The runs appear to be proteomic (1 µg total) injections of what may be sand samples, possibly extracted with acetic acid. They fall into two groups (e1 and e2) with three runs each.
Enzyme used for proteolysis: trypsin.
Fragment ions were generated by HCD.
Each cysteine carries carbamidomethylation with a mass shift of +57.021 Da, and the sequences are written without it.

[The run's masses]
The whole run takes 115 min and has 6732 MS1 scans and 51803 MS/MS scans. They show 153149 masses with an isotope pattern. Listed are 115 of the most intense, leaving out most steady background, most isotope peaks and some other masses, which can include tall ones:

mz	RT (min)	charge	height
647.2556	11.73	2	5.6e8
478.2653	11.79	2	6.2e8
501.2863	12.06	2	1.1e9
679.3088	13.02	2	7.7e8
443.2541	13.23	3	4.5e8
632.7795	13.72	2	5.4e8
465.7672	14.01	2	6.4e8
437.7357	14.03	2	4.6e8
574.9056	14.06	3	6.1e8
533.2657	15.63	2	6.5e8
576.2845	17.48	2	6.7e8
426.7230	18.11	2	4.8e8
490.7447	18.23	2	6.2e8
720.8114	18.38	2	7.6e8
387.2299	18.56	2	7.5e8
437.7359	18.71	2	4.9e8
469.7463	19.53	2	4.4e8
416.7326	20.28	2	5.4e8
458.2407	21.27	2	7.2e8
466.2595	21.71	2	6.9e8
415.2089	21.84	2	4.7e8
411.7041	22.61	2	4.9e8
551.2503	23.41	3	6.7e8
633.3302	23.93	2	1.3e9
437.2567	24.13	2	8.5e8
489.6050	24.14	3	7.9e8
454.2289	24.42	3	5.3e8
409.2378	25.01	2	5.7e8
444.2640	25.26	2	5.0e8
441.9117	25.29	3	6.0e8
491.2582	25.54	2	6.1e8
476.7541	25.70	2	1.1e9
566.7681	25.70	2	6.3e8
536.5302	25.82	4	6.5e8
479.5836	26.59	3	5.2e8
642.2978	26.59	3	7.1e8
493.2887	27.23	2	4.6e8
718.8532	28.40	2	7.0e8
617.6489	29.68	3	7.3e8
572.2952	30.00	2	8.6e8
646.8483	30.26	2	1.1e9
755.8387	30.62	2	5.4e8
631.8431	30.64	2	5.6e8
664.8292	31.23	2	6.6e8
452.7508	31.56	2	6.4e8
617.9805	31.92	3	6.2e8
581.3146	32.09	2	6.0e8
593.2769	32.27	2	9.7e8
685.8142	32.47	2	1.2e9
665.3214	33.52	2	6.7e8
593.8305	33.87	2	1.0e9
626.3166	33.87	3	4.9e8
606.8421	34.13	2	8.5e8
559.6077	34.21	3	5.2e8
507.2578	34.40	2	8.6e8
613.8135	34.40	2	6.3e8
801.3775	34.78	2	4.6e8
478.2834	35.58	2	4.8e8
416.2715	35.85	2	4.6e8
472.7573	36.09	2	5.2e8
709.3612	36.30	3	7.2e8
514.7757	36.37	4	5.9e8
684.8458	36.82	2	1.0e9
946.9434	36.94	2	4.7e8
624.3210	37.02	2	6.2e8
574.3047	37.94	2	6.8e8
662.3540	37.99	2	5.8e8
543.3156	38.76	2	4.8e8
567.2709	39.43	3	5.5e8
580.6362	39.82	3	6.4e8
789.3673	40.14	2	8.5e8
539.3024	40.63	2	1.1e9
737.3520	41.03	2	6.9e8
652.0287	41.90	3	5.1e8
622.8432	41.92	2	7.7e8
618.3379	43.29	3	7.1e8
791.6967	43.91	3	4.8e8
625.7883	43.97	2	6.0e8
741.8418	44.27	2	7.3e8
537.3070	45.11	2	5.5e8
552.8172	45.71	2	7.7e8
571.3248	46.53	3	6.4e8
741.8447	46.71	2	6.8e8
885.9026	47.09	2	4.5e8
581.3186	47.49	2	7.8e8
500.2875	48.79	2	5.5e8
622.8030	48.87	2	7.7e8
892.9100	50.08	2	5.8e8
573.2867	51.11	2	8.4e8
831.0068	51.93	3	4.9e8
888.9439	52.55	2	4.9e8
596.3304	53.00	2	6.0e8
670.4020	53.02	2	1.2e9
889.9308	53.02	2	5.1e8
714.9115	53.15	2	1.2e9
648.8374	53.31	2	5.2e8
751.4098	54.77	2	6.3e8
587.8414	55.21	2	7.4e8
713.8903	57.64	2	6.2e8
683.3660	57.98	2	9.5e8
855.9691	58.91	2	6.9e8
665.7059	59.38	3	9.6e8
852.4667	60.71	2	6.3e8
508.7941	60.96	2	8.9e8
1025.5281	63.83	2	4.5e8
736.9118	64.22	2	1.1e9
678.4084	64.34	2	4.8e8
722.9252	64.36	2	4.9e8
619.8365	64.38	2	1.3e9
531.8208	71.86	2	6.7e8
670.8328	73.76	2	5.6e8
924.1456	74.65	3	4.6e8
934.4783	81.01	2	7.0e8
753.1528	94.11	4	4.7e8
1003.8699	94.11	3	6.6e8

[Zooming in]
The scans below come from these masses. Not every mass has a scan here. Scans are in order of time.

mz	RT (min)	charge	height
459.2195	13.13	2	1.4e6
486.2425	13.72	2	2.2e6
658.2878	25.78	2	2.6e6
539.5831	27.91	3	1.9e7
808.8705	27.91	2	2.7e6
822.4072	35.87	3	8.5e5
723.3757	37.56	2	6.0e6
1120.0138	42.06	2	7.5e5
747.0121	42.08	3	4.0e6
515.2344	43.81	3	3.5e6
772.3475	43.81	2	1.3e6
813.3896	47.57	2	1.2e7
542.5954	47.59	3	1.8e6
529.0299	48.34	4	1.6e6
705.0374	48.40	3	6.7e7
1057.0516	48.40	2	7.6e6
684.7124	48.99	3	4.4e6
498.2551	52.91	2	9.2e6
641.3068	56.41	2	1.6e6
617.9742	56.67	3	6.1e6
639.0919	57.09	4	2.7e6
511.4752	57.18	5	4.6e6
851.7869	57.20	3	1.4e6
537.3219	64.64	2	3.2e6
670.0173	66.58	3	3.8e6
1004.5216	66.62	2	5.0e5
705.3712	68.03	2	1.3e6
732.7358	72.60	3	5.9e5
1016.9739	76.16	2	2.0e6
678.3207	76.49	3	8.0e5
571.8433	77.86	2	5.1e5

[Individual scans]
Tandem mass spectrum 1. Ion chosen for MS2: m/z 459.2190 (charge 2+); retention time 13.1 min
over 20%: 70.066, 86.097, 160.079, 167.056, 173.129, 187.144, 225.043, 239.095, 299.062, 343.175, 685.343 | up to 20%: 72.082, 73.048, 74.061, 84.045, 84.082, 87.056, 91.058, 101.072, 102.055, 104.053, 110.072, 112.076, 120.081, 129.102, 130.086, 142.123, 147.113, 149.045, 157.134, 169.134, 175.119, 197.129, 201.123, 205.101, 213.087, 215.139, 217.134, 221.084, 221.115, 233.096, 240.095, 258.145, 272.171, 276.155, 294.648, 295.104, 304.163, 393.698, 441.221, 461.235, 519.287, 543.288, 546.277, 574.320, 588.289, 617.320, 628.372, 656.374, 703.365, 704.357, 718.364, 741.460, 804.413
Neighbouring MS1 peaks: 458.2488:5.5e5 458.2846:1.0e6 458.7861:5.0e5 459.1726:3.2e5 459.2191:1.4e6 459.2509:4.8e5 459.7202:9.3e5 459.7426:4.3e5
Peak labels:
| m/z | ion |
|---|---|
| 175.119 | y1 |
| 304.163 | y2 |
| 441.221 | y3 |
| 588.289 | y4 |
| 294.648 | y4++ |
| 685.343 | y5 |
| 343.175 | y5++ |
| 393.698 | y6++ |
| 233.096 | b2 |
| 205.101 | a2 |
| 70.066 | imm P |
| 74.061 | imm T |
| 84.045 | imm E-H2O |
| 102.055 | imm E |
| 104.053 | imm M |
| 110.072 | imm H |
| 120.081 | imm F |
Call: MTPFHER
How sure: confident, 99%
Next best: none

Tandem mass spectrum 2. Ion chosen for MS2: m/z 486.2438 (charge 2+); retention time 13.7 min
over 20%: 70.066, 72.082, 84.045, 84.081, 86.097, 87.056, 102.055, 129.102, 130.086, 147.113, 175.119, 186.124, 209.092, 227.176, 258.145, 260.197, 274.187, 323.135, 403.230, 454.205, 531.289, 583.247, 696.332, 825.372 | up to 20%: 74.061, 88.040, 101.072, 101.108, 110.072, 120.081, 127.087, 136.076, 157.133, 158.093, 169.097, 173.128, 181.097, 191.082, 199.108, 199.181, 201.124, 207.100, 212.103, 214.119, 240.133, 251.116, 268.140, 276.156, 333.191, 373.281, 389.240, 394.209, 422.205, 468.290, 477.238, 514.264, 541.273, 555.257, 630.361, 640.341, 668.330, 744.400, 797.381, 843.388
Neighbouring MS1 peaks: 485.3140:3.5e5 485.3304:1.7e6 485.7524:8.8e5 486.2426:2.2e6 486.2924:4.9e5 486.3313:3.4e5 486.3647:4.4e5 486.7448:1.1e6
Peak labels:
| m/z | ion |
|---|---|
| 147.113 | y1 |
| 276.156 | y2 |
| 389.240 | y3 |
| 268.140 | b2 |
| 454.205 | b4 |
| 583.247 | b5 |
| 696.332 | b6 |
| 825.372 | b7 |
| 129.102 | y1-H2O |
| 130.086 | y1-NH3 |
| 258.145 | y2-H2O |
| 251.116 | b2-NH3 |
| 84.045 | a1 |
| 797.381 | a7 |
| 477.238 | parent-H2O++ |
| 84.081 | imm K-NH3 |
| 86.097 | imm L/I |
| 88.040 | imm D |
| 101.072 | imm Q |
| 101.108 | imm K |
| 102.055 | imm E |
Call: [-17.0265]-QRADELEK
How sure: confident, 99%
Next best: none

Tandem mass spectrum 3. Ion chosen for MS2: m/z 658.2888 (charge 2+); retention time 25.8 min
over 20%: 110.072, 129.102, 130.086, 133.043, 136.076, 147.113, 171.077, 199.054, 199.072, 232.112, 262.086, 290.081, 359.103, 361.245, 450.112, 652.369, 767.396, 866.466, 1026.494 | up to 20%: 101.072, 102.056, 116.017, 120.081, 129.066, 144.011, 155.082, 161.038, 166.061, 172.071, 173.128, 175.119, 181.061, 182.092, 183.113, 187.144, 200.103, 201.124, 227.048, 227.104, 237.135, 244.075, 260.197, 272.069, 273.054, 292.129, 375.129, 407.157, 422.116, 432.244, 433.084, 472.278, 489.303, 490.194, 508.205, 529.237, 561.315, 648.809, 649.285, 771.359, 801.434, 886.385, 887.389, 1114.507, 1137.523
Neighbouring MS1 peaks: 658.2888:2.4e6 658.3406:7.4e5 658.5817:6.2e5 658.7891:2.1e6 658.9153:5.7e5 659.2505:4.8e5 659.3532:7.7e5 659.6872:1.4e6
Peak labels:
| m/z | ion |
|---|---|
| 147.113 | y1 |
| 260.197 | y2 |
| 361.245 | y3 |
| 489.303 | y4 |
| 652.369 | y5 |
| 767.396 | y6 |
| 866.466 | y7 |
| 1026.494 | y8 |
| 290.081 | b2 |
| 450.112 | b3 |
| 129.102 | y1-H2O |
| 130.086 | y1-NH3 |
| 472.278 | y4-NH3 |
| 1137.523 | y9-H2O |
| 272.069 | b2-H2O |
| 133.043 | a1 |
| 262.086 | a2 |
| 422.116 | a3 |
| 649.285 | parent-H2O++ |
| 292.129 | int. YQ |
| 407.157 | int. DYQ |
| 508.205 | int. DYQT |
| 101.072 | imm Q |
| 102.056 | imm E |
| 136.076 | imm Y |
Call: CECVDYQTLK
How sure: confident, 99%
Next best: none

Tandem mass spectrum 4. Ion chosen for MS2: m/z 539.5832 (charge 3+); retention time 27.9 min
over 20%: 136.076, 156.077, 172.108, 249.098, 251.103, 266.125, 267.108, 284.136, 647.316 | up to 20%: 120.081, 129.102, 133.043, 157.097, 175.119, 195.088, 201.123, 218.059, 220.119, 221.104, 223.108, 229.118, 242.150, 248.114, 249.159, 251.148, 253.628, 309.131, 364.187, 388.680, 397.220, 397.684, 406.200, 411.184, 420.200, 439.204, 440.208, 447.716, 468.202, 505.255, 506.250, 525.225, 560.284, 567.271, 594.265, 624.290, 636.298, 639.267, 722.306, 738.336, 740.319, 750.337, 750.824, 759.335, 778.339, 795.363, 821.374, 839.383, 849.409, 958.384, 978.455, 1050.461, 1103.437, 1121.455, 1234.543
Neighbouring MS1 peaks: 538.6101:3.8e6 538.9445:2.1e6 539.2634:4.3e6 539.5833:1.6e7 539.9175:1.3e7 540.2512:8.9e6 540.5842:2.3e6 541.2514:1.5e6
Peak labels:
| m/z | ion |
|---|---|
| 156.077 | y1 |
| 284.136 | y2 |
| 397.220 | y3 |
| 560.284 | y4 |
| 647.316 | y5 |
| 440.208 | y7++ |
| 1050.461 | y9 |
| 594.265 | y10++ |
| 759.335 | y13++ |
| 157.097 | b2 |
| 567.271 | b5 |
| 624.290 | b6 |
| 738.336 | b7 |
| 839.383 | b8 |
| 420.200 | b8++ |
| 266.125 | y2-H2O |
| 267.108 | y2-NH3 |
| 722.306 | y12-NH3++ |
| 750.337 | y13-H2O++ |
| 750.824 | y13-NH3++ |
| 821.374 | b8-H2O |
| 129.102 | a2 |
| 195.088 | int. HG |
| 218.059 | int. GC |
| 223.108 | int. SY-CO |
| 242.150 | int. IQ |
| 251.103 | int. SY |
| 251.148 | int. LH |
| 309.131 | int. HGN |
| 364.187 | int. SYI |
| 411.184 | int. CLH |
| 468.202 | int. GCLH |
| 133.043 | imm C(cam) |
| 136.076 | imm Y |
Call: VGCLHGNTMSYIQH
How sure: confident, 99%
Next best: none

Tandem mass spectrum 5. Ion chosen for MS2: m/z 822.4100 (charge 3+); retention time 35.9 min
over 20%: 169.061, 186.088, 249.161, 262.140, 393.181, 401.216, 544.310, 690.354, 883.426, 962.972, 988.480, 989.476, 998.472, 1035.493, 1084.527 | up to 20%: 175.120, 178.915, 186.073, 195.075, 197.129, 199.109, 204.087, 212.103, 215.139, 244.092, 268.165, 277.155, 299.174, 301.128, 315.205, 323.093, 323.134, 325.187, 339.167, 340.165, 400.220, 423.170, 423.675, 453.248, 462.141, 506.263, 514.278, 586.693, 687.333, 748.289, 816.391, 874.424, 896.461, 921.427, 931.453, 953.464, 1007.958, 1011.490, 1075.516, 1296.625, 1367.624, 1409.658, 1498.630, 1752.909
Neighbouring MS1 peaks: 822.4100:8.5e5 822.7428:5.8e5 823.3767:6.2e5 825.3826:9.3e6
Peak labels:
| m/z | ion |
|---|---|
| 262.140 | y2 |
| 393.181 | y3 |
| 506.263 | y4 |
| 690.354 | y6 |
| 931.453 | y9 |
| 988.480 | y10 |
| 1296.625 | y13 |
| 1409.658 | y14 |
| 883.426 | y18++ |
| 186.088 | b2 |
| 299.174 | b3 |
| 400.220 | b4 |
| 874.424 | y18-H2O++ |
| 953.464 | y20-H2O++ |
| 989.476 | y21-NH3++ |
| 1075.516 | y23-NH3++ |
| 169.061 | b2-NH3 |
| 453.248 | b5-H2O |
| 816.391 | parent-H2O+++ |
| 197.129 | int. IT-H2O |
| 199.109 | int. TP |
| 212.103 | int. GPG |
| 215.139 | int. IT |
| 339.167 | int. PGSP |
Call: GQITAAGTPTGTLNGHGPGSPSIMDK
How sure: probable, 90%
Next best: none

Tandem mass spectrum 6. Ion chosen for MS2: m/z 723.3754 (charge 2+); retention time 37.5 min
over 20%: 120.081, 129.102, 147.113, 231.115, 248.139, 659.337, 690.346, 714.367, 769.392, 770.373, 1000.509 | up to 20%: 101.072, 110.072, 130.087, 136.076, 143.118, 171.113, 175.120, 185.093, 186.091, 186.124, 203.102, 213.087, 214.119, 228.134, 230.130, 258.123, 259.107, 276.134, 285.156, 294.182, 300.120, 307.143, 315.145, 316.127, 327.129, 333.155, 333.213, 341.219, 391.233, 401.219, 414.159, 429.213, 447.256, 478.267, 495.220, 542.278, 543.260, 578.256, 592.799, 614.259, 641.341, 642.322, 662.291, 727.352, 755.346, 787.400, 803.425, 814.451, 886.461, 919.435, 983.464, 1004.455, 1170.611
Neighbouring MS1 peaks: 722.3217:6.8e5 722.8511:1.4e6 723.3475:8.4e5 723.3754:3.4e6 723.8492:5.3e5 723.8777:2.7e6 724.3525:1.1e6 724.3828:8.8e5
Peak labels:
| m/z | ion |
|---|---|
| 147.113 | y1 |
| 333.213 | y3 |
| 447.256 | y4 |
| 659.337 | y6 |
| 886.461 | y8 |
| 1000.509 | y9 |
| 1170.611 | y11 |
| 276.134 | b2 |
| 333.155 | b3 |
| 129.102 | y1-H2O |
| 130.087 | y1-NH3 |
| 258.123 | b2-H2O |
| 259.107 | b2-NH3 |
| 315.145 | b3-H2O |
| 316.127 | b3-NH3 |
| 429.213 | b4-NH3 |
| 542.278 | b5-H2O |
| 543.260 | b5-NH3 |
| 641.341 | b6-H2O |
| 642.322 | b6-NH3 |
| 769.392 | b7-H2O |
| 101.072 | a1 |
| 248.139 | a2 |
| 714.367 | parent-H2O++ |
| 143.118 | int. GL-CO |
| 171.113 | int. GL |
| 185.093 | int. PD-CO |
| 186.124 | int. NV-CO |
| 213.087 | int. PD |
| 214.119 | int. NV |
| 228.134 | int. LN |
| 285.156 | int. GLN |
| 327.129 | int. PDN |
| 120.081 | imm F |
Call: QFGLNVQPDNSVK
How sure: confident, 99%
Next best: none

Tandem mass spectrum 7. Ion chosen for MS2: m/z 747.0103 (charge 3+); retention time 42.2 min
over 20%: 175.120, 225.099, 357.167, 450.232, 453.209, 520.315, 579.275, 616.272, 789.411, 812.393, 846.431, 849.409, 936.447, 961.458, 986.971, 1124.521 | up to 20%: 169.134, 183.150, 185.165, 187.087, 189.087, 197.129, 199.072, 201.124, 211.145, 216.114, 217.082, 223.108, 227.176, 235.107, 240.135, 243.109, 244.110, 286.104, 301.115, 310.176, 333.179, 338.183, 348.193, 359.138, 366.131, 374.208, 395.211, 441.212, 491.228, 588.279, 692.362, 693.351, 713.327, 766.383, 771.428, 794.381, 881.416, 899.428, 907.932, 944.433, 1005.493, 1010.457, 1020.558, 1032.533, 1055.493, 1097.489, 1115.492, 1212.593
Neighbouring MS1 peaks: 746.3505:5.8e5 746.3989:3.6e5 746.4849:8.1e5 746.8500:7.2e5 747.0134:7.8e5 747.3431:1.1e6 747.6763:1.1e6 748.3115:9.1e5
Peak labels:
| m/z | ion |
|---|---|
| 175.120 | y1 |
| 450.232 | y4 |
| 579.275 | y5 |
| 692.362 | y6 |
| 789.411 | y7 |
| 395.211 | y7++ |
| 846.431 | y8 |
| 961.458 | y9 |
| 1124.521 | y10 |
| 225.099 | b2 |
| 338.183 | b3 |
| 453.209 | b4 |
| 616.272 | b5 |
| 713.327 | b6 |
| 357.167 | b6++ |
| 812.393 | b7 |
| 899.428 | b8 |
| 1115.492 | b10 |
| 944.433 | y9-NH3 |
| 794.381 | b7-H2O |
| 881.416 | b8-H2O |
| 441.212 | b8-H2O++ |
| 1010.457 | b9-H2O |
| 1097.489 | b10-H2O |
| 588.279 | a5 |
| 169.134 | int. PV-CO |
| 183.150 | int. PL-CO |
| 189.087 | int. ST |
| 197.129 | int. PV |
| 199.072 | int. SE-H2O |
| 211.145 | int. PL |
| 217.082 | int. SE |
| 366.131 | int. SYD |
Call: SHLDYPVSESYDGPLESTSR
How sure: confident, 99%
Next best: none

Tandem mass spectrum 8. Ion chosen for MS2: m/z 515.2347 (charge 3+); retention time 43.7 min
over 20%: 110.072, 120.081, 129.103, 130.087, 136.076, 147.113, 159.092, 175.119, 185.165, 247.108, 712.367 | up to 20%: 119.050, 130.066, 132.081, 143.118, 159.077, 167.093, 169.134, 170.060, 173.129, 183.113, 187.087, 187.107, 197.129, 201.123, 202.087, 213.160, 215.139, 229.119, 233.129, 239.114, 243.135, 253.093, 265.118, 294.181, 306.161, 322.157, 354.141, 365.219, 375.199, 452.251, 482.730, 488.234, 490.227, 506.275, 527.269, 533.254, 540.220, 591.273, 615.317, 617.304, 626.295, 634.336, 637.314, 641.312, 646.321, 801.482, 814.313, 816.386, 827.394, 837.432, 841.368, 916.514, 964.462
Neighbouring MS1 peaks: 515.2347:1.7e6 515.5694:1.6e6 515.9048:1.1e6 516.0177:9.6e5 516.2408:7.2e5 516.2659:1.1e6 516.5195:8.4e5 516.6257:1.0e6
Peak labels:
| m/z | ion |
|---|---|
| 147.113 | y1 |
| 294.181 | y2 |
| 365.219 | y3 |
| 183.113 | y3++ |
| 452.251 | y4 |
| 615.317 | y5 |
| 712.367 | y6 |
| 827.394 | y7 |
| 964.462 | y8 |
| 482.730 | y8++ |
| 533.254 | y9++ |
| 626.295 | y10++ |
| 129.103 | y1-H2O |
| 130.087 | y1-NH3 |
| 814.313 | b6-H2O |
| 265.118 | a2 |
| 159.077 | int. SA |
| 239.114 | int. TH |
| 253.093 | int. HD |
| 354.141 | int. THD |
| 540.220 | int. WTHD |
| 110.072 | imm H |
| 120.081 | imm F |
| 136.076 | imm Y |
| 159.092 | imm W |
Call: EYWTHDPYSAFK
How sure: confident, 99%
Next best: none

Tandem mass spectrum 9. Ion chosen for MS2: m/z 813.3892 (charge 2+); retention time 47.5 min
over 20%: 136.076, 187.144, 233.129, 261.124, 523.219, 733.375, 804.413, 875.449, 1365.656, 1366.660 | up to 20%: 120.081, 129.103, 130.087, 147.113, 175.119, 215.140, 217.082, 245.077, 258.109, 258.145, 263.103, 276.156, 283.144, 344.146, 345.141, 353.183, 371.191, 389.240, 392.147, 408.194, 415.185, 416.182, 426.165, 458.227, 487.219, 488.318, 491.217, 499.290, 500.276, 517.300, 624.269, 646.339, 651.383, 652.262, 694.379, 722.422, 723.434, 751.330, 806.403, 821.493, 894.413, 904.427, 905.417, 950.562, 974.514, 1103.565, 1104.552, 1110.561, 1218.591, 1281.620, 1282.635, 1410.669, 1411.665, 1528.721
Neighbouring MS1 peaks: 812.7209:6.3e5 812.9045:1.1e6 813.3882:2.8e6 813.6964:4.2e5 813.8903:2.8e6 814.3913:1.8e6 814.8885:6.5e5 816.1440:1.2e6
Peak labels:
| m/z | ion |
|---|---|
| 147.113 | y1 |
| 276.156 | y2 |
| 389.240 | y3 |
| 517.300 | y4 |
| 646.339 | y5 |
| 733.375 | y6 |
| 804.413 | y7 |
| 875.449 | y8 |
| 974.514 | y9 |
| 1103.565 | y10 |
| 1218.591 | y11 |
| 1365.656 | y12 |
| 1528.721 | y13 |
| 261.124 | b2 |
| 408.194 | b3 |
| 523.219 | b4 |
| 652.262 | b5 |
| 751.330 | b6 |
| 129.103 | y1-H2O |
| 130.087 | y1-NH3 |
| 258.145 | y2-H2O |
| 499.290 | y4-H2O |
| 500.276 | y4-NH3 |
| 233.129 | a2 |
| 624.269 | a5 |
| 217.082 | int. SE |
| 245.077 | int. DE |
| 258.109 | int. EQ |
| 263.103 | int. FD |
| 344.146 | int. DEV |
| 345.141 | int. SEQ |
| 353.183 | int. EQL-H2O |
| 371.191 | int. EQL |
| 392.147 | int. FDE |
| 415.185 | int. DEVA |
| 426.165 | int. YFD |
| 458.227 | int. SEQL |
| 491.217 | int. FDEV |
| 120.081 | imm F |
| 136.076 | imm Y |
| 1366.660 | y12 iso1 |
Call: PYFDEVAASEQLEK
How sure: confident, 99%
Next best: none

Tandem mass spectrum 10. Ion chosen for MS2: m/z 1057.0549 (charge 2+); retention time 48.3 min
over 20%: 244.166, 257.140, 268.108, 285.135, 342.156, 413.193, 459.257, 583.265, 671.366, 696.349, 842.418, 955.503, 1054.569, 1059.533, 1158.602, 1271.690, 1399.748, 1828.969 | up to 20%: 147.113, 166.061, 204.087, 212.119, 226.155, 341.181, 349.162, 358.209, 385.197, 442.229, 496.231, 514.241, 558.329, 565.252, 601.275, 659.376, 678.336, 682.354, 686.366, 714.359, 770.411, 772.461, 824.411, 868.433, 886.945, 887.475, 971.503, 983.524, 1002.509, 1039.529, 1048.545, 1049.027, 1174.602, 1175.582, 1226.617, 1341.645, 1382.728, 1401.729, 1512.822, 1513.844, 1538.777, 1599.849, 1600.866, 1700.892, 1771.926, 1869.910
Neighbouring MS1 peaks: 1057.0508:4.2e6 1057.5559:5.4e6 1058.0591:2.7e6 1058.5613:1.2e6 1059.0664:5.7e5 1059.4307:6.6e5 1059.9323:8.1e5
Peak labels:
| m/z | ion |
|---|---|
| 147.113 | y1 |
| 244.166 | y2 |
| 358.209 | y3 |
| 459.257 | y4 |
| 558.329 | y5 |
| 659.376 | y6 |
| 772.461 | y7 |
| 887.475 | y8 |
| 1002.509 | y9 |
| 1059.533 | y10 |
| 1158.602 | y11 |
| 1271.690 | y12 |
| 1399.748 | y13 |
| 1512.822 | y14 |
| 1599.849 | y15 |
| 1700.892 | y16 |
| 1771.926 | y17 |
| 1828.969 | y18 |
| 983.524 | y19++ |
| 285.135 | b2 |
| 342.156 | b3 |
| 413.193 | b4 |
| 514.241 | b5 |
| 601.275 | b6 |
| 714.359 | b7 |
| 842.418 | b8 |
| 955.503 | b9 |
| 1054.569 | b10 |
| 1226.617 | b12 |
| 1341.645 | b13 |
| 226.155 | y2-H2O |
| 341.181 | y3-NH3 |
| 442.229 | y4-NH3 |
| 1382.728 | y13-NH3 |
| 496.231 | b5-H2O |
| 583.265 | b6-H2O |
| 696.349 | b7-H2O |
| 824.411 | b8-H2O |
| 257.140 | a2 |
| 385.197 | a4 |
| 686.366 | a7 |
| 1048.545 | parent-NH3++ |
| 1600.866 | y15 iso1 |
Call: FHGATSIQLVGDDLTVTNPK
How sure: confident, 99%
Next best: none

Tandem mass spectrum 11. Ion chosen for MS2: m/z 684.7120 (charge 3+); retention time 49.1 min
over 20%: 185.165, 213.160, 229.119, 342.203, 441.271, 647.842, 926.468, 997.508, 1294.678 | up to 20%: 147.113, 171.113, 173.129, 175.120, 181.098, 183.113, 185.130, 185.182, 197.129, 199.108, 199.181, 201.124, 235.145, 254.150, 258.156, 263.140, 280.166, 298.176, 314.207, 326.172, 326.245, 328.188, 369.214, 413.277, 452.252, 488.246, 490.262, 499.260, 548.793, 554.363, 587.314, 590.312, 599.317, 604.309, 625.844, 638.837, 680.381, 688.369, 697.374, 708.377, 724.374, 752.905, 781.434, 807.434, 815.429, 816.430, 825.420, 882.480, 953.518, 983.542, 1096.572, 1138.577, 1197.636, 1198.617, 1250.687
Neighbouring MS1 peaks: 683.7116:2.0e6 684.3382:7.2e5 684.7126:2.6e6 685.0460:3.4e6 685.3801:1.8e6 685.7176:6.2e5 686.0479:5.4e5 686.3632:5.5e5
Peak labels: nothing assigned
Call: unassigned

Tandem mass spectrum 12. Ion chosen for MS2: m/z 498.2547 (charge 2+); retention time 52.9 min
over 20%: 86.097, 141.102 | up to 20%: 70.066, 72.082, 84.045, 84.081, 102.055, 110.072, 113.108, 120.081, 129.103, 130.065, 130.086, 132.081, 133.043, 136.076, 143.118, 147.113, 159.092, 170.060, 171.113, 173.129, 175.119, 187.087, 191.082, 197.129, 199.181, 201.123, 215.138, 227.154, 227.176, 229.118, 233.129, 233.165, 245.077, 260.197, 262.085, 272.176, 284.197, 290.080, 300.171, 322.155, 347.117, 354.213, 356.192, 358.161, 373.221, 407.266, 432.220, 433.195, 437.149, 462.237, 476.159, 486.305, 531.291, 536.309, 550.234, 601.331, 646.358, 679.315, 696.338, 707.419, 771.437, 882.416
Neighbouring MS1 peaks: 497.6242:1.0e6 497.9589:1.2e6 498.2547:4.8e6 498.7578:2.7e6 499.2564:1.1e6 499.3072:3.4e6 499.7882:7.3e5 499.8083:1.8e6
Peak labels:
| m/z | ion |
|---|---|
| 147.113 | y1 |
| 260.197 | y2 |
| 407.266 | y3 |
| 536.309 | y4 |
| 696.338 | y5 |
| 882.416 | y6 |
| 300.171 | b2 |
| 129.103 | y1-H2O |
| 130.086 | y1-NH3 |
| 679.315 | y5-NH3 |
| 433.195 | y6-NH3++ |
| 272.176 | a2 |
| 262.085 | int. CE-CO |
| 290.080 | int. CE |
| 347.117 | int. WC |
| 437.149 | int. CEF |
| 476.159 | int. WCE |
| 550.234 | int. CEFL |
| 84.045 | imm E-H2O |
| 84.081 | imm K-NH3 |
| 86.097 | imm L/I |
| 102.055 | imm E |
| 120.081 | imm F |
| 133.043 | imm C(cam) |
| 159.092 | imm W |
Call: LWCEFLK
How sure: confident, 99%
Next best: none

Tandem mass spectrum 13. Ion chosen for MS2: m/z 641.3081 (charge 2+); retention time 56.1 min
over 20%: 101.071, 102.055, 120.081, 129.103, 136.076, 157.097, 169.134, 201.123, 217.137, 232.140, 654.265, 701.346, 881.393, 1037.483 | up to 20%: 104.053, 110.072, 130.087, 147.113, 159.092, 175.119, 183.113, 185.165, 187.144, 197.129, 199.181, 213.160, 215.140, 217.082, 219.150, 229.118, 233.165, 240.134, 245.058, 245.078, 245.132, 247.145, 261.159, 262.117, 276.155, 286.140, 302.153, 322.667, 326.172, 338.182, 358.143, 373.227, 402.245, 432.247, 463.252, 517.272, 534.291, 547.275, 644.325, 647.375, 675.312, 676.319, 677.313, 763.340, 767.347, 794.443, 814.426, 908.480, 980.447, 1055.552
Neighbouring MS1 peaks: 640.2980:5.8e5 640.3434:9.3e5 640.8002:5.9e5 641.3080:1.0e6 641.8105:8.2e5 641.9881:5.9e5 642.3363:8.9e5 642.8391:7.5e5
Peak labels:
| m/z | ion |
|---|---|
| 175.119 | y1 |
| 232.140 | y2 |
| 654.265 | y5 |
| 767.347 | y6 |
| 881.393 | y7 |
| 1037.483 | y9 |
| 245.132 | b2 |
| 302.153 | b3 |
| 217.137 | a2 |
| 104.053 | imm M |
| 120.081 | imm F |
Call: LMGVNLCFDGR
How sure: confident, 99%
Next best: none

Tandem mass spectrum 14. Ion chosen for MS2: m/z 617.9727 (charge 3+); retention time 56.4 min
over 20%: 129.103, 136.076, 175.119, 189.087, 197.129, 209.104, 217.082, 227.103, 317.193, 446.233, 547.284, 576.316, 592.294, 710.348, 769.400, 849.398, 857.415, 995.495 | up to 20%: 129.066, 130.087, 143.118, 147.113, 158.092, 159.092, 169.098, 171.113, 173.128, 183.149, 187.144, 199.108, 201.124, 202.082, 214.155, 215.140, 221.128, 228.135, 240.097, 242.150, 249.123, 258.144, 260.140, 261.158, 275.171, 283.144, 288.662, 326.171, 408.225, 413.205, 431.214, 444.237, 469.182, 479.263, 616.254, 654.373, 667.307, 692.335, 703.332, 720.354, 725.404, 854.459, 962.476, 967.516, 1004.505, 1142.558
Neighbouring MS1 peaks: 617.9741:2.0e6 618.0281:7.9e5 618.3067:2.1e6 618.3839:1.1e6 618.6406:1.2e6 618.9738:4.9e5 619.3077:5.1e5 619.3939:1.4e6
Peak labels:
| m/z | ion |
|---|---|
| 175.119 | y1 |
| 317.193 | y3 |
| 446.233 | y4 |
| 547.284 | y5 |
| 710.348 | y6 |
| 857.415 | y7 |
| 444.237 | b3 |
| 654.373 | b5 |
| 769.400 | b6 |
| 995.495 | b8 |
| 1142.558 | b9 |
| 158.092 | y1-NH3 |
| 692.335 | y6-H2O |
| 260.140 | a2 |
| 199.108 | int. PE-CO |
| 227.103 | int. PE |
| 326.171 | int. PLD |
| 136.076 | imm Y |
| 159.092 | imm W |
Call: TWRPLDPEFYTEAAR
How sure: confident, 99%
Next best: none
Likely also present: SEITFNAQLEQSTEQK/3 at m/z 618.30, with y1 147.113, b2 217.082, y2 275.171, b4 431.214, y5 592.294, y6 720.354, y7 849.398, y8 962.476, b9 1004.505

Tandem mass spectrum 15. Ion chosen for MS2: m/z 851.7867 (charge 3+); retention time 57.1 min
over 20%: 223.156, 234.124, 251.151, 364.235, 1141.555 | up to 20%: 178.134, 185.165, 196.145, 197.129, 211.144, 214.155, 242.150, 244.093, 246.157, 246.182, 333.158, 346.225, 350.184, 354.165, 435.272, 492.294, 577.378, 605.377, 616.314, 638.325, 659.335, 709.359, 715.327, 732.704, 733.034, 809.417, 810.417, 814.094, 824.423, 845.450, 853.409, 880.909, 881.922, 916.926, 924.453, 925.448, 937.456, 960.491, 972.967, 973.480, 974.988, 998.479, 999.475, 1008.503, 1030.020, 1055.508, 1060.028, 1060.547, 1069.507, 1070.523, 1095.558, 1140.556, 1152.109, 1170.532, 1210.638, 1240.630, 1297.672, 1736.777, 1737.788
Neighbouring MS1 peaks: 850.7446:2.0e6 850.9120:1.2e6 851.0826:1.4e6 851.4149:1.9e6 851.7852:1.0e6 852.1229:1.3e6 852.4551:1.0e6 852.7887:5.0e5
Peak labels:
| m/z | ion |
|---|---|
| 246.182 | y2 |
| 577.378 | y5 |
| 960.491 | y8 |
| 1210.638 | y10 |
| 1297.672 | y11 |
| 824.423 | y15++ |
| 925.448 | y17++ |
| 974.988 | y18++ |
| 1095.558 | y21++ |
| 1152.109 | y22++ |
| 814.094 | y23+++ |
| 251.151 | b2 |
| 364.235 | b3 |
| 435.272 | b4 |
| 492.294 | b5 |
| 605.377 | b6 |
| 709.359 | y12-NH3++ |
| 346.225 | b3-H2O |
| 223.156 | a2 |
| 242.150 | int. LAG |
Call: LHLAGLVSDGGVHSHIDHMFALVK
How sure: confident, 99%
Next best: none

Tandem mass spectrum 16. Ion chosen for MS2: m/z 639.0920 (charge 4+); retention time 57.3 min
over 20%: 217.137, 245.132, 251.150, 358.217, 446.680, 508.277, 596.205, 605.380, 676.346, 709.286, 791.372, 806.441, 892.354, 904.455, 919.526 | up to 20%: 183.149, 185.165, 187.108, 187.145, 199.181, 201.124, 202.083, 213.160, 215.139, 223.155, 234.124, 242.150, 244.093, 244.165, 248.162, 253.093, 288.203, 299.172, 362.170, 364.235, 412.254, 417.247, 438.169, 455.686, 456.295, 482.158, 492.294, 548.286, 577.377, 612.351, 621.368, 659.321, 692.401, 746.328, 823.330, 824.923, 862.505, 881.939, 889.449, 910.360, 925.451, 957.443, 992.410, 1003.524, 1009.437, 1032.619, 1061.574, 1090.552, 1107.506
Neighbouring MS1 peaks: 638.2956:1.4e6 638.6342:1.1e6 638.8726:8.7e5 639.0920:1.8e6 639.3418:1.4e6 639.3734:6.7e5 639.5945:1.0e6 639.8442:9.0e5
Same neutral mass as scan 15, at another charge and at about the same time. Shared peaks include that scan's b2, b3, b5, b6, y5 and y17++.
Peak labels:
| m/z | ion |
|---|---|
| 577.377 | y5 |
| 881.939 | y16++ |
| 925.451 | y17++ |
| 251.150 | b2 |
| 364.235 | b3 |
| 492.294 | b5 |
| 605.380 | b6 |
| 223.155 | a2 |
Call: LHLAGLVSDGGVHSHIDHMFALVK
How sure: probable, 90%
Next best: none
Likely also present: HDNDNLNSVIDQMELR/3 at m/z 638.30, with b2 253.093, y2 288.203, y3 417.247, y4 548.286, b5 596.205, y5 676.346, b6 709.286, y6 791.372, b7 823.330, y7 904.455, b8 910.360, y8 1003.524, b9 1009.437, y9 1090.552

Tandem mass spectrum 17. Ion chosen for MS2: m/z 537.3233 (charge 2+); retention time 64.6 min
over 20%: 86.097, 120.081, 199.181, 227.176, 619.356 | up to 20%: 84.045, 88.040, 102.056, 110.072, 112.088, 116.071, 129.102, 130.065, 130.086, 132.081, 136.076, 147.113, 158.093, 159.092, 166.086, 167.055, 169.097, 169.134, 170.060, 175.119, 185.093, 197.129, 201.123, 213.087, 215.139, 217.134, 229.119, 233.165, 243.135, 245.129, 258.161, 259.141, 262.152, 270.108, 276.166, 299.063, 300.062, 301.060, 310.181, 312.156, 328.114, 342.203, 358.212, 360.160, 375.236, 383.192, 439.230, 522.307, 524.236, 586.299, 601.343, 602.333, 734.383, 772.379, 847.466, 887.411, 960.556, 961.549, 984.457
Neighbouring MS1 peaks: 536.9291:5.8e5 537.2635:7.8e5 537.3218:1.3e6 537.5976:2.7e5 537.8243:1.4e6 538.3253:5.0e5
Peak labels:
| m/z | ion |
|---|---|
| 175.119 | y1 |
| 262.152 | y2 |
| 375.236 | y3 |
| 522.307 | y4 |
| 619.356 | y5 |
| 310.181 | y5++ |
| 734.383 | y6 |
| 847.466 | y7 |
| 960.556 | y8 |
| 227.176 | b2 |
| 158.093 | y1-NH3 |
| 245.129 | y2-NH3 |
| 358.212 | y3-NH3 |
| 601.343 | y5-H2O |
| 602.333 | y5-NH3 |
| 199.181 | a2 |
| 185.093 | int. DP-CO |
| 201.123 | int. IS |
| 213.087 | int. DP |
| 229.119 | int. LD |
| 342.203 | int. LLD |
| 86.097 | imm L/I |
| 88.040 | imm D |
| 112.088 | imm R-NH3 |
| 120.081 | imm F |
Call: LLLDPFISR
How sure: confident, 99%
Next best: none
Likely also present: ELAPVDPDWFYTR/3 at m/z 536.93, with b2 243.135, y2 276.166, y3 439.230, y4 586.299, y5 772.379, y6 887.411, y7 984.457

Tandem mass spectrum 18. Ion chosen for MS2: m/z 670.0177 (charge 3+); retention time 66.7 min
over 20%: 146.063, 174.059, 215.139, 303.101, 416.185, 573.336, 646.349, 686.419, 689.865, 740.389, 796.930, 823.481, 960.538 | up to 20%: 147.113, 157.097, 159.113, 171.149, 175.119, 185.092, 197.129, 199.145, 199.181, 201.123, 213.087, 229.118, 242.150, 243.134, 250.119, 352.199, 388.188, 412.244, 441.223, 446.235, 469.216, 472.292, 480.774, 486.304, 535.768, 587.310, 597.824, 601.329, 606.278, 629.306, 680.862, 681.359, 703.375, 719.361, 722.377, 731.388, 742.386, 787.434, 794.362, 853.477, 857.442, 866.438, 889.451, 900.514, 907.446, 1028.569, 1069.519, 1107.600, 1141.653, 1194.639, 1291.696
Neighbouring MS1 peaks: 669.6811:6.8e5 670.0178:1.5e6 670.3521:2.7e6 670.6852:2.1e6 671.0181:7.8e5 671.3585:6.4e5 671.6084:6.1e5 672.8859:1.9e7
Peak labels:
| m/z | ion |
|---|---|
| 175.119 | y1 |
| 486.304 | y4 |
| 573.336 | y5 |
| 686.419 | y6 |
| 823.481 | y7 |
| 412.244 | y7++ |
| 960.538 | y8 |
| 480.774 | y8++ |
| 1107.600 | y9 |
| 1194.639 | y10 |
| 597.824 | y10++ |
| 1291.696 | y11 |
| 646.349 | y11++ |
| 689.865 | y12++ |
| 740.389 | y13++ |
| 796.930 | y14++ |
| 853.477 | y15++ |
| 174.059 | b1 |
| 303.101 | b2 |
| 416.185 | b3 |
| 680.862 | y12-H2O++ |
| 681.359 | y12-NH3++ |
| 731.388 | y13-H2O++ |
| 146.063 | a1 |
| 388.188 | a3 |
| 157.097 | int. SP-CO |
| 185.092 | int. SP |
| 197.129 | int. LT-H2O |
| 201.123 | int. IS |
| 215.139 | int. LT |
| 243.134 | int. EL |
| 606.278 | int. PSFHH |
| 719.361 | int. PSFHHI |
Call: [+42.0106]-MELLTSPSFHHISPLTR
How sure: confident, 99%
Next best: none

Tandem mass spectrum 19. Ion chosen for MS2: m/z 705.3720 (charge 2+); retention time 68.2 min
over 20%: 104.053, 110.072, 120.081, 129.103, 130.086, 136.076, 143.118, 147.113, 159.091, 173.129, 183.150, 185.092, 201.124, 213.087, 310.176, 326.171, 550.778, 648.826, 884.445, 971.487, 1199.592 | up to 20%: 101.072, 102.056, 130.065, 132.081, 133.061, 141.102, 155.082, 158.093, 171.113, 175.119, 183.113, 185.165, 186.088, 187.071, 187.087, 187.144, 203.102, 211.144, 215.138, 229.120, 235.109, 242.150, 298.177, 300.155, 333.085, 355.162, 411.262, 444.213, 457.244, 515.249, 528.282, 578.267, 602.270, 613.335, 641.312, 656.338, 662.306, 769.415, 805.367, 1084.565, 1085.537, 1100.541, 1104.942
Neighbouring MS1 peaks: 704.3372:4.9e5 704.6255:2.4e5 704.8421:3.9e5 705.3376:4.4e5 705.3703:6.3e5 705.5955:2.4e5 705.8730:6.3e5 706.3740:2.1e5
Peak labels:
| m/z | ion |
|---|---|
| 147.113 | y1 |
| 310.176 | y2 |
| 457.244 | y3 |
| 528.282 | y4 |
| 656.338 | y5 |
| 769.415 | y6 |
| 884.445 | y7 |
| 971.487 | y8 |
| 1084.565 | y9 |
| 1199.592 | y10 |
| 648.826 | y11++ |
| 211.144 | b2 |
| 326.171 | b3 |
| 641.312 | b6 |
| 129.103 | y1-H2O |
| 130.086 | y1-NH3 |
| 183.150 | a2 |
| 298.177 | a3 |
| 173.129 | int. IS-CO |
| 183.113 | int. IS-H2O |
| 185.092 | int. PD-CO |
| 201.124 | int. IS |
| 213.087 | int. PD |
| 229.120 | int. DI |
| 242.150 | int. LQ |
| 101.072 | imm Q |
| 120.081 | imm F |
| 136.076 | imm Y |
Call: LPDISDLQAFYK
How sure: confident, 99%
Next best: none

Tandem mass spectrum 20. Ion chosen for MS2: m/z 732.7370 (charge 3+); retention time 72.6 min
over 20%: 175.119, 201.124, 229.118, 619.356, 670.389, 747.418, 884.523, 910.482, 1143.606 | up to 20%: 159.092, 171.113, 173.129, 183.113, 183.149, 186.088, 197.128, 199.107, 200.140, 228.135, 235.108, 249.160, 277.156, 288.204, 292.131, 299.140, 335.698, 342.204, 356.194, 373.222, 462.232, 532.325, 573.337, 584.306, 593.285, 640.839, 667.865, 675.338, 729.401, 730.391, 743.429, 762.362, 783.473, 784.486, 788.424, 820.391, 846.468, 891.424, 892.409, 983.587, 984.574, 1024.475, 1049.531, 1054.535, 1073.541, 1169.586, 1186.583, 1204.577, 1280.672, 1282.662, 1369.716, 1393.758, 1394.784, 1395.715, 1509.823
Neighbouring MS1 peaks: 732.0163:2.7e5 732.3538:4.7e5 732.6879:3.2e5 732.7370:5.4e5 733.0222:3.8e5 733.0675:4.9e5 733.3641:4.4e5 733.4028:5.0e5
Peak labels:
| m/z | ion |
|---|---|
| 175.119 | y1 |
| 373.222 | y3 |
| 573.337 | y5 |
| 670.389 | y6 |
| 335.698 | y6++ |
| 783.473 | y7 |
| 884.523 | y8 |
| 983.587 | y9 |
| 1143.606 | y10 |
| 1280.672 | y11 |
| 640.839 | y11++ |
| 1393.758 | y12 |
| 846.468 | y15++ |
| 229.118 | b2 |
| 342.204 | b3 |
| 356.194 | y3-NH3 |
| 228.135 | y4-NH3++ |
| 1395.715 | b12-H2O |
| 201.124 | a2 |
| 171.113 | int. PT-CO |
| 186.088 | int. AN |
| 197.128 | int. VP |
| 199.107 | int. PT |
| 235.108 | int. YA |
| 249.160 | int. LY-CO |
| 277.156 | int. LY |
| 462.232 | int. LYAN |
Call: LDLYANILHCVTIPTVPTR
How sure: confident, 99%
Next best: none

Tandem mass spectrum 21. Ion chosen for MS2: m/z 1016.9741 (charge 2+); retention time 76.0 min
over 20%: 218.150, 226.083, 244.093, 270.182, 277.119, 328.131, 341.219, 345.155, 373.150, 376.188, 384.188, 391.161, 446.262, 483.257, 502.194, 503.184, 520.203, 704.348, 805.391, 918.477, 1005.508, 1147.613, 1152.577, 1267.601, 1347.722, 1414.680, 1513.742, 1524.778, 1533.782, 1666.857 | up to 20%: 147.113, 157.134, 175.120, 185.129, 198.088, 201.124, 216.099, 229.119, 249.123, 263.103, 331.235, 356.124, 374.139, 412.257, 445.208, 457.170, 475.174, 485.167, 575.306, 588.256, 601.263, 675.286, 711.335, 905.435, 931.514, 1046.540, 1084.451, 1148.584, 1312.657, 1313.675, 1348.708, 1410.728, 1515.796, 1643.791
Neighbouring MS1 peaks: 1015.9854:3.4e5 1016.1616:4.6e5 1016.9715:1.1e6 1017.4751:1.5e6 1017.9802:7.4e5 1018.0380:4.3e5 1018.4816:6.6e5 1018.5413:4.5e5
Peak labels:
| m/z | ion |
|---|---|
| 147.113 | y1 |
| 218.150 | y2 |
| 331.235 | y3 |
| 446.262 | y4 |
| 575.306 | y5 |
| 704.348 | y6 |
| 805.391 | y7 |
| 918.477 | y8 |
| 1005.508 | y9 |
| 1152.577 | y10 |
| 1267.601 | y11 |
| 1414.680 | y12 |
| 1513.742 | y13 |
| 244.093 | b2 |
| 391.161 | b3 |
| 520.203 | b4 |
| 201.124 | y2-NH3 |
| 226.083 | b2-H2O |
| 373.150 | b3-H2O |
| 374.139 | b3-NH3 |
| 502.194 | b4-H2O |
| 601.263 | b5-H2O |
| 216.099 | a2 |
| 157.134 | int. IA-CO |
| 185.129 | int. IA |
| 229.119 | int. EV |
| 249.123 | int. FE-CO |
| 263.103 | int. FD |
| 277.119 | int. FE |
| 376.188 | int. FEV |
Call: ENFEVFDFSLTEEDIAK
How sure: confident, 99%
Next best: none

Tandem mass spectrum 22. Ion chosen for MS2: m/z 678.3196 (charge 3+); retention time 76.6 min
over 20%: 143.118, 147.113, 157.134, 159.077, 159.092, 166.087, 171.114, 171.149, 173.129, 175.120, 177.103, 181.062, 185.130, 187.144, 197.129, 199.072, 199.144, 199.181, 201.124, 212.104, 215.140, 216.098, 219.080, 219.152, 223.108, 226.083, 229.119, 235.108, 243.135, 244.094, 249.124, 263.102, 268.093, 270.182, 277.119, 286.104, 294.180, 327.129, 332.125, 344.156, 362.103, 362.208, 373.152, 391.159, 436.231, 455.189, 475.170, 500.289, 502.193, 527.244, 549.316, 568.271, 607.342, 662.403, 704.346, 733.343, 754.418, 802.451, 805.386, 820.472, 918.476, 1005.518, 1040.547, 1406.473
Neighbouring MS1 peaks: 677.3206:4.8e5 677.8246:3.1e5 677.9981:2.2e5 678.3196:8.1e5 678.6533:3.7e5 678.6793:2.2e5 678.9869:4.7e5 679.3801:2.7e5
The same neutral mass as scan 21, in a different charge state. The peaks in common include scan 21's b2, b3, y1, y6, y7, y8 and y9.
Peak labels:
| m/z | ion |
|---|---|
| 147.113 | y1 |
| 704.346 | y6 |
| 805.386 | y7 |
| 918.476 | y8 |
| 1005.518 | y9 |
| 244.094 | b2 |
| 391.159 | b3 |
| 201.124 | y2-NH3 |
| 568.271 | y10-NH3++ |
| 226.083 | b2-H2O |
| 373.152 | b3-H2O |
| 502.193 | b4-H2O |
| 216.098 | a2 |
| 475.170 | int. TEED |
Call: ENFEVFDFSLTEEDIAK
How sure: probable, 90%
Next best: none

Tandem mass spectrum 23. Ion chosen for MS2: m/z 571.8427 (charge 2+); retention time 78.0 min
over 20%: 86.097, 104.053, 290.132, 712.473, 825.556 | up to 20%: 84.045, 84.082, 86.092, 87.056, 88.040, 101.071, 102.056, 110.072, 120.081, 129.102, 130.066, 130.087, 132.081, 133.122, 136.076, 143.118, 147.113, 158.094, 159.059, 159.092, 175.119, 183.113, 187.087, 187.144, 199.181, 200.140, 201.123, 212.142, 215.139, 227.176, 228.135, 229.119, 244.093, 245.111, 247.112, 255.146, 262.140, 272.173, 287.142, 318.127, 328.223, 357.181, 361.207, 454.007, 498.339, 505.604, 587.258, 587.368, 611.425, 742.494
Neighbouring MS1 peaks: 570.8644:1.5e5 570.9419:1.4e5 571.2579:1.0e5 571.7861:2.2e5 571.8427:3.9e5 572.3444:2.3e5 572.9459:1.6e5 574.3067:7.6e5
Peak labels:
| m/z | ion |
|---|---|
| 175.119 | y1 |
| 272.173 | y2 |
| 498.339 | y4 |
| 611.425 | y5 |
| 712.473 | y6 |
| 825.556 | y7 |
| 318.127 | b2 |
| 158.094 | y1-NH3 |
| 255.146 | y2-NH3 |
| 290.132 | a2 |
| 187.144 | int. IT-CO |
| 199.181 | int. LL-CO |
| 215.139 | int. IT |
| 227.176 | int. LL |
| 328.223 | int. ITL |
| 86.097 | imm L/I |
| 104.053 | imm M |
| 159.092 | imm W |
Call: MWITLLIPR
How sure: confident, 99%
Next best: none

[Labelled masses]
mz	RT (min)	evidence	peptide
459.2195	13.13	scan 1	MTPFHER
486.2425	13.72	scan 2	[-17.0265]-QRADELEK
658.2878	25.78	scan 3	CECVDYQTLK
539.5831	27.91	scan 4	VGCLHGNTMSYIQH
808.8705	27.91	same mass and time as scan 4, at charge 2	VGCLHGNTMSYIQH
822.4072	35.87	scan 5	GQITAAGTPTGTLNGHGPGSPSIMDK
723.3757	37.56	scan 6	QFGLNVQPDNSVK
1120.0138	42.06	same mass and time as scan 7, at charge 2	SHLDYPVSESYDGPLESTSR
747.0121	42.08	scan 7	SHLDYPVSESYDGPLESTSR
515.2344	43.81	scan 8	EYWTHDPYSAFK
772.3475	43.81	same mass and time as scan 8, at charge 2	EYWTHDPYSAFK
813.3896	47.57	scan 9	PYFDEVAASEQLEK
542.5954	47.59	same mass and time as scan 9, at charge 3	PYFDEVAASEQLEK
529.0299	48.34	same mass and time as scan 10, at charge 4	FHGATSIQLVGDDLTVTNPK
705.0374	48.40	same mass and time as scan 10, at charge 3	FHGATSIQLVGDDLTVTNPK
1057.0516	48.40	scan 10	FHGATSIQLVGDDLTVTNPK
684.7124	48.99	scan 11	not assigned
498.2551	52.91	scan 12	LWCEFLK
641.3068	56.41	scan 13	LMGVNLCFDGR
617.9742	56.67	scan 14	TWRPLDPEFYTEAAR
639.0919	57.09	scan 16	LHLAGLVSDGGVHSHIDHMFALVK
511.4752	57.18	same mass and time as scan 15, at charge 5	LHLAGLVSDGGVHSHIDHMFALVK
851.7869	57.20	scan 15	LHLAGLVSDGGVHSHIDHMFALVK
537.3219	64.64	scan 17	LLLDPFISR
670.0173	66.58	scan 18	[+42.0106]-MELLTSPSFHHISPLTR
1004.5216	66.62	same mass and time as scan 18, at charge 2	[+42.0106]-MELLTSPSFHHISPLTR
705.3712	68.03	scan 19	LPDISDLQAFYK
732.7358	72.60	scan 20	LDLYANILHCVTIPTVPTR
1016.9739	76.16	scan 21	ENFEVFDFSLTEEDIAK
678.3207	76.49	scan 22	ENFEVFDFSLTEEDIAK
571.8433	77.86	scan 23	MWITLLIPR